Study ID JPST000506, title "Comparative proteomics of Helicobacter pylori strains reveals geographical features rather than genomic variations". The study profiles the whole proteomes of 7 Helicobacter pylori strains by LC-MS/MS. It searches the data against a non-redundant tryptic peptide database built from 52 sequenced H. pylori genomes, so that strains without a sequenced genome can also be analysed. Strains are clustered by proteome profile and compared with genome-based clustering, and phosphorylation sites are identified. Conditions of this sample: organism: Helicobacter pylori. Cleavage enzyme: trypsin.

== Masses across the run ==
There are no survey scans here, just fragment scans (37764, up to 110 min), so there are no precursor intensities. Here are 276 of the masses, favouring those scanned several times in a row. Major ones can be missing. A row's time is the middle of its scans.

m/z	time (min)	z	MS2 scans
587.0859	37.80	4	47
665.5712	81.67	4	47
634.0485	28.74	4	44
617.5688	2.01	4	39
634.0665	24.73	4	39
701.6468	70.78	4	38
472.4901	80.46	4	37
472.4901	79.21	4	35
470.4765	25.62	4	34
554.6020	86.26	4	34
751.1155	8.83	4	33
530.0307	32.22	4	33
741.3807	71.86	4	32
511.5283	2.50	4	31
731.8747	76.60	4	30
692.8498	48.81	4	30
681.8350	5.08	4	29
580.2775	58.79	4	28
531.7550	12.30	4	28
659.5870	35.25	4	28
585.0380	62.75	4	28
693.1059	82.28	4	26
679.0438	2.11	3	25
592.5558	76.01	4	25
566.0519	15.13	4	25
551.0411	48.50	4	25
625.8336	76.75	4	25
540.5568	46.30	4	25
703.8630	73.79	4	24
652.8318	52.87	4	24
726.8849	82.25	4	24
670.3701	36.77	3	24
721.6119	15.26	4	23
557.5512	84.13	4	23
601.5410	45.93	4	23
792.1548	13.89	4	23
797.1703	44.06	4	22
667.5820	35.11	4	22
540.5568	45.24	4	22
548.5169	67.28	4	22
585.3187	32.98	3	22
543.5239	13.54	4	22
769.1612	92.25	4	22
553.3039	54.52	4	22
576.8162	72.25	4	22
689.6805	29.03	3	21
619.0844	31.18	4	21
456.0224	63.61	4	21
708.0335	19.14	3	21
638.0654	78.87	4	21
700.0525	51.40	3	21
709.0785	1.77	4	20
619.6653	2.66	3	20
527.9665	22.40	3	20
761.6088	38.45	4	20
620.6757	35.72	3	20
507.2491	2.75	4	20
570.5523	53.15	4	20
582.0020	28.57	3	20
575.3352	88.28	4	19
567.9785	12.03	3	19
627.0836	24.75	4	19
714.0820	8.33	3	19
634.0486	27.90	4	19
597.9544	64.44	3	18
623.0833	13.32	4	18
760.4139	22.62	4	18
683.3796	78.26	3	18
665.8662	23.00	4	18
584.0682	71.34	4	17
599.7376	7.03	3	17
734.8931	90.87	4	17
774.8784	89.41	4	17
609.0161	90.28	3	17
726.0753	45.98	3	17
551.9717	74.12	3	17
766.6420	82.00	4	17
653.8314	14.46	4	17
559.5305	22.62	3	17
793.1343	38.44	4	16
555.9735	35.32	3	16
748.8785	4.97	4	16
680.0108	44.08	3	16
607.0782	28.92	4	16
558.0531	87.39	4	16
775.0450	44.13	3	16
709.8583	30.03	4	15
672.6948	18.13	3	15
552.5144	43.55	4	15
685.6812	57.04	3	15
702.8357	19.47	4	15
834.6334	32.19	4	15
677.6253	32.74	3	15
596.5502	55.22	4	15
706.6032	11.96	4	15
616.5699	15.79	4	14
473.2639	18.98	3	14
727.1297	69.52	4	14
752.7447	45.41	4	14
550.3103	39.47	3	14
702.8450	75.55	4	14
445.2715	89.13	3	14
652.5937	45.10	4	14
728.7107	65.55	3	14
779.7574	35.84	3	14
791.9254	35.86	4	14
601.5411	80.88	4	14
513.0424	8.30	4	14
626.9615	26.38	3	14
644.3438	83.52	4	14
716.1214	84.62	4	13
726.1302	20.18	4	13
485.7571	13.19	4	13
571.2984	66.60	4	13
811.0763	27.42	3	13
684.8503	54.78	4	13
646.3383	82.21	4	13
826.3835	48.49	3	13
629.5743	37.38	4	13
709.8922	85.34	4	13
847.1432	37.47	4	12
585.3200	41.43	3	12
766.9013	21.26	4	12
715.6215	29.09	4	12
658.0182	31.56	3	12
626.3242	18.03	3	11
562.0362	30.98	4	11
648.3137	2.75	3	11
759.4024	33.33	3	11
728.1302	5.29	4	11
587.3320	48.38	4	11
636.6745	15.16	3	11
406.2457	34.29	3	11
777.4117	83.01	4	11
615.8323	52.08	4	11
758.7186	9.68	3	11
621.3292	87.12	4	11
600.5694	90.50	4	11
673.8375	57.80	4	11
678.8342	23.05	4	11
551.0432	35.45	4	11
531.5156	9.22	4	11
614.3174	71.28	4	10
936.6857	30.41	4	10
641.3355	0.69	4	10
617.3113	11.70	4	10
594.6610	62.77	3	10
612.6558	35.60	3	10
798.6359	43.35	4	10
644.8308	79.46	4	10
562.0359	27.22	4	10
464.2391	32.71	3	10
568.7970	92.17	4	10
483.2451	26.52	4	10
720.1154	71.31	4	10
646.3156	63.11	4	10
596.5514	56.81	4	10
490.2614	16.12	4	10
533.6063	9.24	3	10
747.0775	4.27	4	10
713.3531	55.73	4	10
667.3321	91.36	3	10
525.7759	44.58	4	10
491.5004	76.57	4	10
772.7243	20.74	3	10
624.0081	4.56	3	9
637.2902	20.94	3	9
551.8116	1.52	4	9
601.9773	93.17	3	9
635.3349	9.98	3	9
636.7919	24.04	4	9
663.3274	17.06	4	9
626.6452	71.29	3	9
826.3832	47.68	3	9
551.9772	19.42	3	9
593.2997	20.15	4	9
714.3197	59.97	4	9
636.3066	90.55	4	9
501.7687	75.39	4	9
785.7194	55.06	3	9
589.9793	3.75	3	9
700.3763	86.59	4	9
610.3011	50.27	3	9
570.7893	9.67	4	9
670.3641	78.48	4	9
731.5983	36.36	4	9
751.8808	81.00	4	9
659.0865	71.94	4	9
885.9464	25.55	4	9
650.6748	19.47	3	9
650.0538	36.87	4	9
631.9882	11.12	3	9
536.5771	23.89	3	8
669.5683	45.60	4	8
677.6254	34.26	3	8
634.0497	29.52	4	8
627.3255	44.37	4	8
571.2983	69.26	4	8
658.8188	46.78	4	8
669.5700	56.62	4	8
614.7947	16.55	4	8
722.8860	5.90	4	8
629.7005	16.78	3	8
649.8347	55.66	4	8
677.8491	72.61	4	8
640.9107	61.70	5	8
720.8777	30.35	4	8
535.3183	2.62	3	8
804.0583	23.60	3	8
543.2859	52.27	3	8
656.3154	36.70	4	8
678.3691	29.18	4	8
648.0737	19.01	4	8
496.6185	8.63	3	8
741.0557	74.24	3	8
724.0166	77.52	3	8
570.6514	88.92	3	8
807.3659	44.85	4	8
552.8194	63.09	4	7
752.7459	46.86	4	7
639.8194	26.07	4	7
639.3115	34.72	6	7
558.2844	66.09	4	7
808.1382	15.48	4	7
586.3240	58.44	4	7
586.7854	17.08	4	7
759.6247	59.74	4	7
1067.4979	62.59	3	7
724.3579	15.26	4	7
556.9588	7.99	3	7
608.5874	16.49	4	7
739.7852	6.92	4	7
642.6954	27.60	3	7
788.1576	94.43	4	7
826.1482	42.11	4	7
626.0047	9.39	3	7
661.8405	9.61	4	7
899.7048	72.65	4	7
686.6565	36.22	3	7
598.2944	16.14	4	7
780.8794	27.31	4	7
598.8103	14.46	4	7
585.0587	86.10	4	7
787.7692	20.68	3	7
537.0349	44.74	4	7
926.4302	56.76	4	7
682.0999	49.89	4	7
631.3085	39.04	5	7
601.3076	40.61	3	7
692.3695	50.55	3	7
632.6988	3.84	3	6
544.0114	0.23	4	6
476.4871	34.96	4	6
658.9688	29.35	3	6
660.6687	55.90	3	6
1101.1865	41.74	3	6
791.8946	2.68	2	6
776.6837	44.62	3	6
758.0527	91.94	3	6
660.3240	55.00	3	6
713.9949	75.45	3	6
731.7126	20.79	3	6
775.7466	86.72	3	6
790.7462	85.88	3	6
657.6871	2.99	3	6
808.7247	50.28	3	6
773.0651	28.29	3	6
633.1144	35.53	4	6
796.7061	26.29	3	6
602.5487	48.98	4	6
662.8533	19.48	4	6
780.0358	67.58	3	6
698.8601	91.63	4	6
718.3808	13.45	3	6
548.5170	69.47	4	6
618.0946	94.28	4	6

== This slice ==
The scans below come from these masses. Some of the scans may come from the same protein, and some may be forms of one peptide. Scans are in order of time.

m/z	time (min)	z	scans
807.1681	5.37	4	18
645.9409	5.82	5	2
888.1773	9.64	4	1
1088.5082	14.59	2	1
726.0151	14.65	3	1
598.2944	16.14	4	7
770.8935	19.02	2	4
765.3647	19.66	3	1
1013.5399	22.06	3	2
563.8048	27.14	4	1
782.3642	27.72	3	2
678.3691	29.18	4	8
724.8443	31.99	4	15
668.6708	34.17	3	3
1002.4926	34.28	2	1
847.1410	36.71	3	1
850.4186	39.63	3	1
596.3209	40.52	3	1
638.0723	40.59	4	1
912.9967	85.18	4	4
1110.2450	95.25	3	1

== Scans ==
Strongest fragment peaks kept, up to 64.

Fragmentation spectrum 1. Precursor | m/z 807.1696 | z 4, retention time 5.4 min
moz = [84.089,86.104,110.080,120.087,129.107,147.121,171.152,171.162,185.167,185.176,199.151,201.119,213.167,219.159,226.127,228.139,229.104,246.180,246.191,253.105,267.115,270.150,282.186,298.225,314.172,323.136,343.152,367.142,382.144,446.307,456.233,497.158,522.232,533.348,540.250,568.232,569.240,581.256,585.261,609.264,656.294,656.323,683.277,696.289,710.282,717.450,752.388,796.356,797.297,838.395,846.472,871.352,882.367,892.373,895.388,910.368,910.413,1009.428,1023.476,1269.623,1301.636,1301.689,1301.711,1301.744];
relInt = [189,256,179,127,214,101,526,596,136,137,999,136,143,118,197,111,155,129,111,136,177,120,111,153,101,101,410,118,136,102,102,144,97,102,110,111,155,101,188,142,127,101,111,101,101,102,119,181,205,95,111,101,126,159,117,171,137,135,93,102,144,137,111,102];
ID: VVVISVDEHDNIFVDDKPMNLEALSTVVK (prob. 0.60)
Protein: Biopolymer transport protein ExbD (exbD, A0AB37UZH4), if the peptide is right
Labelled peaks: 246.18 = y(2); 717.45 = y(7); 1301.71 = y(12); 171.15 = a(2)

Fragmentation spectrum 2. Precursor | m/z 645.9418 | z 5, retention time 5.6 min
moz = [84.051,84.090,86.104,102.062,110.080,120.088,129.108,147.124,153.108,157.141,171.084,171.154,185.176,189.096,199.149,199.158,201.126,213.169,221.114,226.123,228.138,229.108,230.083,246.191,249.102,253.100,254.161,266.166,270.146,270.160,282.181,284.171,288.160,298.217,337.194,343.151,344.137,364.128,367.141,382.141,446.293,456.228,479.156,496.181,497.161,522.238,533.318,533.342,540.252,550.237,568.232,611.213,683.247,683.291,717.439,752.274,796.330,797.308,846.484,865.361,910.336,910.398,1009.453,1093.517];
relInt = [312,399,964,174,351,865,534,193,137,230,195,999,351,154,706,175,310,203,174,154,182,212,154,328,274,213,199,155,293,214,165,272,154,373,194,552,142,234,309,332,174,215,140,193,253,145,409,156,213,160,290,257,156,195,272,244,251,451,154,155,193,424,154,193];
ID: VVVISVDEHDNIFVDDKPMNLEALSTVVK (prob. 0.60)
Protein: Biopolymer transport protein ExbD (exbD, A0AB37UZH4), if the peptide is right
Labelled peaks: 446.29 = y(4); 717.44 = y(7); 846.48 = y(8); 298.22 = b(3)

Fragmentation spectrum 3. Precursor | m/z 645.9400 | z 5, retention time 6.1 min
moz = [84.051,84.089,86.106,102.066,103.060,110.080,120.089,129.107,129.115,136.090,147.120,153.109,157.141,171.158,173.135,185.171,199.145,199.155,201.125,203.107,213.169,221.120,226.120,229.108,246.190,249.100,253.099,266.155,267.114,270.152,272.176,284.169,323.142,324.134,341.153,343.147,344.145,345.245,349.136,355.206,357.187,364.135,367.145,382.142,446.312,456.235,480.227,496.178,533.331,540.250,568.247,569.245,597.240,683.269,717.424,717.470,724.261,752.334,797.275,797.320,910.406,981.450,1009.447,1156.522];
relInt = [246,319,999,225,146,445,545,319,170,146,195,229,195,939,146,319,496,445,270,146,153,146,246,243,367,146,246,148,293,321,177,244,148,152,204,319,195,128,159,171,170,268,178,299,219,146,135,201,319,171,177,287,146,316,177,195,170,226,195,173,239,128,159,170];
ID: VVVISVDEHDNIFVDDKPMNLEALSTVVK (prob. 0.60)
Protein: Biopolymer transport protein ExbD (exbD, A0AB37UZH4), if the peptide is right
Labelled peaks: 345.25 = y(3); 533.33 = y(5); 199.15 = b(2)

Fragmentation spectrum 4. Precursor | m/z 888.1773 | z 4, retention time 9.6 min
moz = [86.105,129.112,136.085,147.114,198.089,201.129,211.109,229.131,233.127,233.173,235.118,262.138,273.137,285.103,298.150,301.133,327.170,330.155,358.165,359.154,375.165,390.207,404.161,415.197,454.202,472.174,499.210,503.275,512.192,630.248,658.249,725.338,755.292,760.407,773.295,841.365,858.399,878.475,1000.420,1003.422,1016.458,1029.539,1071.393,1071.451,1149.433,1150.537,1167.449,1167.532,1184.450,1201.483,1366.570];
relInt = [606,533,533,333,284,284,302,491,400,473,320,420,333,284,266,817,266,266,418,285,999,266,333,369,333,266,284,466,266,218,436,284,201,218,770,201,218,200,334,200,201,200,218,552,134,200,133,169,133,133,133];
ID: YHGNGEDLNALISSDNLVPYNISGQDLFLGADK (prob. 0.90)
Protein: Flagellar hook-associated protein FlgL (DD776_01940, A0A496JEN0)
Labelled peaks: 147.11 = y(1); 262.14 = y(2); 390.21 = y(4); 503.28 = y(5); 878.48 = y(8); 301.13 = b(2); 658.25 = b(6); 773.30 = b(7); 1000.42 = b(9); 1071.45 = b(10); 512.19 = b(5)-NH3; 755.29 = b(7)-H2O; 1167.53 = b(11)-NH3; 273.14 = a(2); 330.16 = a(3); 358.17 = internal-EDL

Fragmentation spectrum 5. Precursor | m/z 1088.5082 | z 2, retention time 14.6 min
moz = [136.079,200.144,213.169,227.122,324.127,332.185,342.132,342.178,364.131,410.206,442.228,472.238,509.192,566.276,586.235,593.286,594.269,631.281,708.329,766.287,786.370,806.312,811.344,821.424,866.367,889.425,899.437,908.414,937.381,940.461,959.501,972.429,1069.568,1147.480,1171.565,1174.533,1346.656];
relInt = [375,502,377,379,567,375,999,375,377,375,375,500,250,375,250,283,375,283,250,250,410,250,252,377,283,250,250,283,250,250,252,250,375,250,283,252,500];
ID: NLNPEDFYNGLLGYGFSQK (prob. 0.60)
Protein: Cell division protein FstI (BIZ48_02280, A0A1Q9JAI1), if the peptide is right
Labelled peaks: 786.37 = y(7); 1069.57 = y(10); 1346.66 = y(12); 342.18 = b(3); 1147.48 = b(10)-NH3

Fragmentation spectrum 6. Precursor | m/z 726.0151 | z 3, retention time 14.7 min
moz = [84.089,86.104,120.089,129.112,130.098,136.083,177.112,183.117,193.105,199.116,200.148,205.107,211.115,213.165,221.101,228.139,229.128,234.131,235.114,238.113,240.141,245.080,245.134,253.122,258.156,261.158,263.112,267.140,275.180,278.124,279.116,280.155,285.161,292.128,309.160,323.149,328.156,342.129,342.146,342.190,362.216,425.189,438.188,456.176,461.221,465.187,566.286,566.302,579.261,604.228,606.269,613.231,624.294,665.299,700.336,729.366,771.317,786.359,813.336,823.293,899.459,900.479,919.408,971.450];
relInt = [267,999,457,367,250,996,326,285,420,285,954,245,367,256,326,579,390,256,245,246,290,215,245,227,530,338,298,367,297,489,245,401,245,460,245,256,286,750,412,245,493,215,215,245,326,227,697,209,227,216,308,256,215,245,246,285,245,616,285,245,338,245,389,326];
ID: NLNPEDFYNGLLGYGFSQK (prob. 0.60)
Protein: Cell division protein FstI (BIZ48_02280, A0A1Q9JAI1), if the peptide is right
Labelled peaks: 566.29 = y(5); 729.37 = y(6); 899.46 = y(8); 665.30 = b(6)-H2O; 813.34 = b(7)-NH3

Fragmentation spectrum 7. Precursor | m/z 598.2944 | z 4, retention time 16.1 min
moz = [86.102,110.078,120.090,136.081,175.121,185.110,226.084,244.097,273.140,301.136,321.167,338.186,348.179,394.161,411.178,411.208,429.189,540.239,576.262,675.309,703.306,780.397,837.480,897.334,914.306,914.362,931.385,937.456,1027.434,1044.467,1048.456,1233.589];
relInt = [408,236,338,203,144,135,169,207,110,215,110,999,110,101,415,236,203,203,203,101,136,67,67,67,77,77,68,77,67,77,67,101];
ID: HYQFVTTINEILNNYSDYR (prob. 0.99)
Protein: Sensor histidine kinase ArsS (arsS, O24972)
Labelled peaks: 175.12 = y(1); 338.19 = y(2); 540.24 = y(4); 703.31 = y(5); 931.39 = y(7); 1044.47 = y(8); 429.19 = b(3); 576.26 = b(4); 1233.59 = b(10); 914.36 = y(7)-NH3; 1027.43 = y(8)-NH3; 411.18 = b(3)-H2O; 273.14 = a(2)

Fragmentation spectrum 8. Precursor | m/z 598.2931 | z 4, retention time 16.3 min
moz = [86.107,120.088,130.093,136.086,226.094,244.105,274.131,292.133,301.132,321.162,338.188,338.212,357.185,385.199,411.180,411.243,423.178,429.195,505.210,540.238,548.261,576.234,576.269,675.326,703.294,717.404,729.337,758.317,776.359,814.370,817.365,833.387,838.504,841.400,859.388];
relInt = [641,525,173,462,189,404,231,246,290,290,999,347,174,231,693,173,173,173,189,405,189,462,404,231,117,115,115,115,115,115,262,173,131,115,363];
The same precursor as scan 7 and at about the same time. Shared peaks include that scan's b(3), y(2), y(4) and y(5).
ID: HYQFVTTINEILNNYSDYR (prob. 0.90)
Protein: Sensor histidine kinase ArsS (arsS, O24972)
Labelled peaks: 338.19 = y(2); 540.24 = y(4); 703.29 = y(5); 301.13 = b(2); 429.20 = b(3); 675.33 = b(5); 776.36 = b(6); 321.16 = y(2)-NH3; 411.18 = b(3)-H2O

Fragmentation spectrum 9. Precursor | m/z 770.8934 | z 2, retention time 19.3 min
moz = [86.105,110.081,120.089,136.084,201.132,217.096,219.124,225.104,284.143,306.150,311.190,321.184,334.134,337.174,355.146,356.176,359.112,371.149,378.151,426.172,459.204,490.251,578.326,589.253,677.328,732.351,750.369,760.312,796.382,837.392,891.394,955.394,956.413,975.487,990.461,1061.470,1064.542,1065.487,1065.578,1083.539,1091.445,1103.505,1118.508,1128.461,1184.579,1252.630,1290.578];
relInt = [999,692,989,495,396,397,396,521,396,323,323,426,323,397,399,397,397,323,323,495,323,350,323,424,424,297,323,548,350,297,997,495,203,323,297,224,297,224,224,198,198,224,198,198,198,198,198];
ID: unassigned

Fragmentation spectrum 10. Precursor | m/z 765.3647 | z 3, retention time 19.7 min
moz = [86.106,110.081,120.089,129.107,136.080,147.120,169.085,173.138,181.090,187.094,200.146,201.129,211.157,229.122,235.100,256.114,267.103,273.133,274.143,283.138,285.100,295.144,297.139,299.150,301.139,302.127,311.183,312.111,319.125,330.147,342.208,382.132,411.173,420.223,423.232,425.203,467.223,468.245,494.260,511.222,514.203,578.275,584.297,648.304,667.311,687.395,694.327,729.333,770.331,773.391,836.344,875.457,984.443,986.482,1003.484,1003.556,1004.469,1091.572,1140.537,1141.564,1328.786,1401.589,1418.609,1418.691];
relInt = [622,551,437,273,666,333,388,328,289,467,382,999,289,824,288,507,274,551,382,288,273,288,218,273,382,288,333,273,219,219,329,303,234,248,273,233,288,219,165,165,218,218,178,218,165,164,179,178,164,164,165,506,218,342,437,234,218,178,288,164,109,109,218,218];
ID: WVSFIDTPGHEAFSQM(ox)RNR (prob. 0.30)
Protein: Translation initiation factor IF-2 (infB, A0A7K1NYU3), if the peptide is right
Labelled peaks: 1003.48 = b(9); 1140.54 = b(10)

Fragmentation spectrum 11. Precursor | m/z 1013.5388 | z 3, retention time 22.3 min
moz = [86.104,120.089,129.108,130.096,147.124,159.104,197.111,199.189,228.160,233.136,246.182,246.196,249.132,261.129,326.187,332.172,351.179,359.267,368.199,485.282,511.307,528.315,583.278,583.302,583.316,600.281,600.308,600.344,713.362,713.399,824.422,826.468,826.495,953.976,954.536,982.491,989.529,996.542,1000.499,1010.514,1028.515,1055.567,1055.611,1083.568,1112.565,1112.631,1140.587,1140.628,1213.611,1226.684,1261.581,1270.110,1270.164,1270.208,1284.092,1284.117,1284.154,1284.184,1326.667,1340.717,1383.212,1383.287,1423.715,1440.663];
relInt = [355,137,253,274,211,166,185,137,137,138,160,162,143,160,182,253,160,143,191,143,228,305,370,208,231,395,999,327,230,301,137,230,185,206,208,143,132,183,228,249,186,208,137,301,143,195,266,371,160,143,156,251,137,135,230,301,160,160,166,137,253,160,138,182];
ID: not identified

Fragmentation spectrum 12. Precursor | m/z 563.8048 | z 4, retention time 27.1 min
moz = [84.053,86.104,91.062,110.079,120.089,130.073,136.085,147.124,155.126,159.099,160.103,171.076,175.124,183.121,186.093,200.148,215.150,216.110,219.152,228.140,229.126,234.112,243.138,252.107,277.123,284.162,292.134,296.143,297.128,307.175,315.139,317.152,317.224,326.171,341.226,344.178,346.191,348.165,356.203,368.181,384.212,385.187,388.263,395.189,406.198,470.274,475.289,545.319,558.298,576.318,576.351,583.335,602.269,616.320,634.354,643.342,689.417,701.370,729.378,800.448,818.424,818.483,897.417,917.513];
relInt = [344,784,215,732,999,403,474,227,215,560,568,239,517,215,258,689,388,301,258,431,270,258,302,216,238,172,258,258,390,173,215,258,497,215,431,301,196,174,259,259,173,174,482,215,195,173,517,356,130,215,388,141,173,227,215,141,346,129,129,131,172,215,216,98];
ID: NILELYQNAEFVEITSAGLK (prob. 0.90)
Protein: Inosine-5'-monophosphate dehydrogenase (guaB, A0A0J8GWL7)
Labelled peaks: 317.22 = y(3); 388.26 = y(4); 475.29 = y(5); 689.42 = y(7); 917.51 = y(9); 583.34 = b(5); 800.45 = y(8)-H2O; 729.38 = b(6)-NH3

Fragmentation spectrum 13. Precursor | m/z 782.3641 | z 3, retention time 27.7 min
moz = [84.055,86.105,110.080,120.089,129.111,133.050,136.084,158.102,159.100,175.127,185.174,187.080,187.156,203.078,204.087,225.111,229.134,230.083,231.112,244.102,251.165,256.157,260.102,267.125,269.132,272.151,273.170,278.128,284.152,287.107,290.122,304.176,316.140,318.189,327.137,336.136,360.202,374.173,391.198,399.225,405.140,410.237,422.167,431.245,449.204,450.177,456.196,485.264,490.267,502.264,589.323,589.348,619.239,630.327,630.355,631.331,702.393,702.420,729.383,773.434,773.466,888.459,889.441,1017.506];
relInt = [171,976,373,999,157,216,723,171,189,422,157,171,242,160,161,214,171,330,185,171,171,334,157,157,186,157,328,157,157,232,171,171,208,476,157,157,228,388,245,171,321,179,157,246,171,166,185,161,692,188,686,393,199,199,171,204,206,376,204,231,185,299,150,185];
ID: no confident match

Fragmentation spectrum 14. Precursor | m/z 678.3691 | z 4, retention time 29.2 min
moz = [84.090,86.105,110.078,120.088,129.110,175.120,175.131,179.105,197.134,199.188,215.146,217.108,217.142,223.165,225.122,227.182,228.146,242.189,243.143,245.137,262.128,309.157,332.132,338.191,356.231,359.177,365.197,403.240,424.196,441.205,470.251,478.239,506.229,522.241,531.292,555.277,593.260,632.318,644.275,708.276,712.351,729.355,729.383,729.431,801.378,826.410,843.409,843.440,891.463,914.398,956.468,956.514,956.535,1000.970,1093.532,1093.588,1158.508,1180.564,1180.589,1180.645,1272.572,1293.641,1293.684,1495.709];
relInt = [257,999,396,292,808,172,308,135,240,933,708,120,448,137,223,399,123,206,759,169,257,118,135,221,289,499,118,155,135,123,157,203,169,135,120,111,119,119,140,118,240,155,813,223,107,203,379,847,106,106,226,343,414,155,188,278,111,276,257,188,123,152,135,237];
ID: LLELLKPFNFSDLSHLNPTQLDR (prob. 0.90)
Protein: Glutamate--tRNA ligase (gltX, A0ABD7CBJ0)
Labelled peaks: 175.12 = y(1); 531.29 = y(4); 729.38 = y(6); 365.20 = y(6)²⁺; 843.44 = y(7); 956.51 = y(8); 1093.59 = y(9); 1180.59 = y(10); 1293.68 = y(11); 470.25 = y(12)³⁺; 712.35 = y(6)-NH3; 826.41 = y(7)-NH3; 555.28 = internal-PTQLD

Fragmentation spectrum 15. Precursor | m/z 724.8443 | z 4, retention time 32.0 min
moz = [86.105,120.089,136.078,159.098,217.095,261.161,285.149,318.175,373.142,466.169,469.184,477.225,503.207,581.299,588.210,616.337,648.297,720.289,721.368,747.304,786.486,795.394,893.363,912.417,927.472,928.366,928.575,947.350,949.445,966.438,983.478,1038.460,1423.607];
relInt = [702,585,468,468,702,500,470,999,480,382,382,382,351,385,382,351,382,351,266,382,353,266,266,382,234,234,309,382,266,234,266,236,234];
ID: unidentified

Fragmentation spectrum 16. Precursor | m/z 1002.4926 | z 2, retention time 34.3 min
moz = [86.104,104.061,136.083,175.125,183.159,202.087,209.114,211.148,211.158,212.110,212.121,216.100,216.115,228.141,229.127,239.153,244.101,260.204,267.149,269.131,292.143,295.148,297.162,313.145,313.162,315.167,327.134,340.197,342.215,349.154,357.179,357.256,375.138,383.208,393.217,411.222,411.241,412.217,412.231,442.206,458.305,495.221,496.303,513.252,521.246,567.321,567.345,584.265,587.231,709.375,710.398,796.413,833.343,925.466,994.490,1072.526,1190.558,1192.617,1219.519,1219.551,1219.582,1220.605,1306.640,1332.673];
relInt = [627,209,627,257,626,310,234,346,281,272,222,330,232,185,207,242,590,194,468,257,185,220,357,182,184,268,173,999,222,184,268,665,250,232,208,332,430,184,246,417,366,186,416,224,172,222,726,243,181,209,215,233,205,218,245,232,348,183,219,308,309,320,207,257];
ID: LDAGMLAIFFENDAHALR (prob. 0.90)
Protein: DUF386 family protein (HK440_02975, A0AAE7ARB6)
Labelled peaks: 496.30 = y(4); 567.35 = y(5); 796.41 = y(7); 925.47 = y(8); 1072.53 = y(9); 1219.58 = y(10); 1332.67 = y(11); 357.18 = b(4); 342.22 = y(3)-NH3

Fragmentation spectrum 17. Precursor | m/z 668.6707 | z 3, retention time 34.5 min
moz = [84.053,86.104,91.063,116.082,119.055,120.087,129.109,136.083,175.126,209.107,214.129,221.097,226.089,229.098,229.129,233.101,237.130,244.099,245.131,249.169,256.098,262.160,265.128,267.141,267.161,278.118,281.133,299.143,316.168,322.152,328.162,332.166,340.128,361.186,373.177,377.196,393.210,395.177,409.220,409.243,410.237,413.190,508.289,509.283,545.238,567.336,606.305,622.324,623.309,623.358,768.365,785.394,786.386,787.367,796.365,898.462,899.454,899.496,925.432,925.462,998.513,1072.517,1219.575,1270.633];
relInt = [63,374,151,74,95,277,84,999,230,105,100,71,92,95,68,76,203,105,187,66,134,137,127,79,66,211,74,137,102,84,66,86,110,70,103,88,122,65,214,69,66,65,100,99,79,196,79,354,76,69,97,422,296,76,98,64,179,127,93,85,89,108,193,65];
Same neutral mass as scan 16, in a different charge state and at about the same time. Shared peaks include scan 16's y(5), y(8), y(9) and y(10).
ID: LDAGMLAIFFENDAHALR (prob. 0.60)
Protein: DUF386 family protein (HK440_02975, A0AAE7ARB6), if the peptide is right
Labelled peaks: 567.34 = y(5); 925.46 = y(8); 1072.52 = y(9); 1219.58 = y(10)

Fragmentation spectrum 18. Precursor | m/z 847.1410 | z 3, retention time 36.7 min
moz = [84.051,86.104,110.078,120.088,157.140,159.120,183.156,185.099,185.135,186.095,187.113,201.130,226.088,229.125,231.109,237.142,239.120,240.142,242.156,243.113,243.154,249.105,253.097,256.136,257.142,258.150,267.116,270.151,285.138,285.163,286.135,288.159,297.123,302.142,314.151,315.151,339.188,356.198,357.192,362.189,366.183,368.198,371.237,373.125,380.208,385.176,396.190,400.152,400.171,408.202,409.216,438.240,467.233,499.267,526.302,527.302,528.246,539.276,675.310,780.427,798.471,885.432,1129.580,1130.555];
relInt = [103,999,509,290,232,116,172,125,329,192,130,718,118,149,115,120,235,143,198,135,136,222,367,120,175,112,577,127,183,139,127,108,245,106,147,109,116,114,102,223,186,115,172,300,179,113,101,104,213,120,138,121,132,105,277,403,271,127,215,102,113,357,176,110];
ID: not identified

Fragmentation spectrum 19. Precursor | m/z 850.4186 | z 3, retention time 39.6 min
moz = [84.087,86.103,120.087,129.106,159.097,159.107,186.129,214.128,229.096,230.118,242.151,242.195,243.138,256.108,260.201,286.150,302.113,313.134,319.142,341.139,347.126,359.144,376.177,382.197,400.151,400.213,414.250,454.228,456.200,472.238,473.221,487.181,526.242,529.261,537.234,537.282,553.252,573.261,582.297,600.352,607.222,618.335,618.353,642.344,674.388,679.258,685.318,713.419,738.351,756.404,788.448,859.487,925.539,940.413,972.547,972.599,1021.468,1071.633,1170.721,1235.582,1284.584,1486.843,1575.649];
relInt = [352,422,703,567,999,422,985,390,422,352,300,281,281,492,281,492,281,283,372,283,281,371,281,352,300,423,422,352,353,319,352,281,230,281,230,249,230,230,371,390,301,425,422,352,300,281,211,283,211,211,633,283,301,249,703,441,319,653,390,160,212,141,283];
ID: NVWC(cam)ANFNGGMQVVLAGIKDDLK (prob. 0.90)
Protein: Malonyl CoA-acyl carrier protein transacylase (fabD, A0ABD6HIH2)
Labelled peaks: 260.20 = y(2); 618.35 = y(5); 788.45 = y(7); 859.49 = y(8); 972.60 = y(9); 1071.63 = y(10); 1170.72 = y(11); 1486.84 = y(14); 472.24 = y(4)-H2O; 473.22 = y(4)-NH3; 600.35 = y(5)-H2O; 713.42 = y(6)-H2O; 382.20 = b(3)-H2O; 186.13 = a(2)

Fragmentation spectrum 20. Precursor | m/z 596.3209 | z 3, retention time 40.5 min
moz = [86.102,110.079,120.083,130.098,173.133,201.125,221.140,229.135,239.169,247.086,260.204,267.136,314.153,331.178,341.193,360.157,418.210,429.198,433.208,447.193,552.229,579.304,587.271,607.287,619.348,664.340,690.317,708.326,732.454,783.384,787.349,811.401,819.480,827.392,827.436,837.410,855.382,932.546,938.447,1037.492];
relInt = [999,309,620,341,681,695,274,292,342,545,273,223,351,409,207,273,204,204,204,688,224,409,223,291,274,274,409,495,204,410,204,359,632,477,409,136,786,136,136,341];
ID: SSRFETFISIMDILK (prob. 0.90)
Protein: Biopolymer transport protein ExbD (exbD, A0AB37UZH4)
Labelled peaks: 619.35 = y(5); 819.48 = y(7); 932.55 = y(8); 331.18 = b(3); 607.29 = b(5); 708.33 = b(6); 690.32 = b(6)-H2O; 1037.49 = b(9)-H2O; 360.16 = internal-IMD; 447.19 = internal-SIMD; 120.08 = Imm-F

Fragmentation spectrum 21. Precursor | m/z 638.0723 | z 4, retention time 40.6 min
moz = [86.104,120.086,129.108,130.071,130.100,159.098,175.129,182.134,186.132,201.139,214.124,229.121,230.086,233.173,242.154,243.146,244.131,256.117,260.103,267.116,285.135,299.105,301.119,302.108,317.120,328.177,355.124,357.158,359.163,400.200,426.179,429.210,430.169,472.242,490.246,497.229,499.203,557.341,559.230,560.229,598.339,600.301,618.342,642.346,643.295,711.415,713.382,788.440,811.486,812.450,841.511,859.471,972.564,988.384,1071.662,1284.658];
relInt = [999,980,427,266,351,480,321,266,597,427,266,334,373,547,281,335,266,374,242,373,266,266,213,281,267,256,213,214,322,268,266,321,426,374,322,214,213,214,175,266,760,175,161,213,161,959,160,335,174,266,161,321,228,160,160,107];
The same neutral mass as scan 19, in a different charge state. Shared peaks include that scan's y(5), y(7) and y(8).
ID: NVWC(cam)ANFNGGMQVVLAGIKDDLK (prob. 0.90)
Protein: Malonyl CoA-acyl carrier protein transacylase (fabD, A0ABD6HIH2)
Labelled peaks: 490.25 = y(4); 618.34 = y(5); 788.44 = y(7); 859.47 = y(8); 972.56 = y(9); 1071.66 = y(10); 400.20 = b(3); 560.23 = b(4); 472.24 = y(4)-H2O; 988.38 = b(8)-H2O

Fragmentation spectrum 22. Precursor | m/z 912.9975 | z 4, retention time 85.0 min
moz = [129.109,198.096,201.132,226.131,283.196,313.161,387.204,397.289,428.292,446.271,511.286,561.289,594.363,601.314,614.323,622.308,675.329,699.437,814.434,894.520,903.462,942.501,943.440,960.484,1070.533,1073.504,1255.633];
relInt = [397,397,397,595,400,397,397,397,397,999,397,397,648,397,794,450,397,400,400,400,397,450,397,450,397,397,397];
ID: SIQSLKPSMVALITGLSEVPPAGSVLIGVENDSIAR (prob. 0.60)
Protein: Translation initiation factor IF-2 (infB, A0A7K1NYU3), if the peptide is right
Labelled peaks: 446.27 = y(4); 561.29 = y(5); 675.33 = y(6); 903.46 = y(8); 960.48 = y(9); 943.44 = y(9)-NH3; 511.29 = b(5)-H2O

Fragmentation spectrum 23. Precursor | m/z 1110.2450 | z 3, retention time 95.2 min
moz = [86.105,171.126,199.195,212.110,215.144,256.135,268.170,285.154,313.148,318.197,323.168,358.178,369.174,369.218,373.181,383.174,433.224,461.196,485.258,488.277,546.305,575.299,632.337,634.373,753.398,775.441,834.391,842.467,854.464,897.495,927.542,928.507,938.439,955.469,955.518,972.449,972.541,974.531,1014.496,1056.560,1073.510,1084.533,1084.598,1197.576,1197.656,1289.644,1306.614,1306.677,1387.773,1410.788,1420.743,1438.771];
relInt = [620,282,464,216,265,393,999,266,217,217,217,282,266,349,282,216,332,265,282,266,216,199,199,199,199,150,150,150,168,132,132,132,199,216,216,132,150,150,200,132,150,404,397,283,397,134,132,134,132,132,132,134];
ID: ERLESNLLELLQEALASLNDSELNSLSVTK (prob. 0.60)
Protein: Ribosome-binding factor A (rbfA, O25688), if the peptide is right
Labelled peaks: 634.37 = y(6); 955.52 = b(8); 1197.66 = b(10); 1438.77 = b(12); 972.54 = y(9)-H2O; 1289.64 = y(12)-NH3; 1410.79 = a(12)

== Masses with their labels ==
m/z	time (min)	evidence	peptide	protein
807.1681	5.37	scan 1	VVVISVDEHDNIFVDDKPMNLEALSTVVK (uncertain)	exbD, if the peptide is right
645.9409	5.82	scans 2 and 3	VVVISVDEHDNIFVDDKPMNLEALSTVVK (uncertain)	exbD, if the peptide is right
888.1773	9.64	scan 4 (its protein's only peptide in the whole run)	YHGNGEDLNALISSDNLVPYNISGQDLFLGADK	Flagellar hook-associated protein FlgL (A0A496JEN0) (rests on one peptide)
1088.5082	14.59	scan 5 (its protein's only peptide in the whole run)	NLNPEDFYNGLLGYGFSQK (uncertain)	Cell division protein FstI (A0A1Q9JAI1), if the peptide is right (rests on one peptide)
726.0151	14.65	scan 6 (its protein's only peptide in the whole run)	NLNPEDFYNGLLGYGFSQK (uncertain)	Cell division protein FstI (A0A1Q9JAI1), if the peptide is right (rests on one peptide)
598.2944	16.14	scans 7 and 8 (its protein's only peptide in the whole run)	HYQFVTTINEILNNYSDYR	arsS (rests on one peptide)
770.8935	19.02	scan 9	no label	-
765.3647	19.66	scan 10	WVSFIDTPGHEAFSQM(ox)RNR (only a guess)	infB, if the peptide is right
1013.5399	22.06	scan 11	no label	-
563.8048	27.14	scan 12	NILELYQNAEFVEITSAGLK	guaB
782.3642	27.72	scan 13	no label	-
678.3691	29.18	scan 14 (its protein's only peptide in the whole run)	LLELLKPFNFSDLSHLNPTQLDR	gltX (rests on one peptide)
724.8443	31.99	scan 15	no label	-
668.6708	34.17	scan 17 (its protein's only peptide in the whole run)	LDAGMLAIFFENDAHALR (uncertain)	DUF386 family protein (A0AAE7ARB6), if the peptide is right (rests on one peptide)
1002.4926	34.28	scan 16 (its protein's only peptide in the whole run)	LDAGMLAIFFENDAHALR	DUF386 family protein (A0AAE7ARB6) (rests on one peptide)
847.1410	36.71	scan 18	no label	-
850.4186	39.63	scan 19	NVWC(cam)ANFNGGMQVVLAGIKDDLK	fabD
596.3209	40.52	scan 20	SSRFETFISIMDILK	exbD
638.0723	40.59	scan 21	NVWC(cam)ANFNGGMQVVLAGIKDDLK	fabD
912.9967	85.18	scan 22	SIQSLKPSMVALITGLSEVPPAGSVLIGVENDSIAR (uncertain)	infB, if the peptide is right
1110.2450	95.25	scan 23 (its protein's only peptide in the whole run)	ERLESNLLELLQEALASLNDSELNSLSVTK (uncertain)	rbfA, if the peptide is right (rests on one peptide)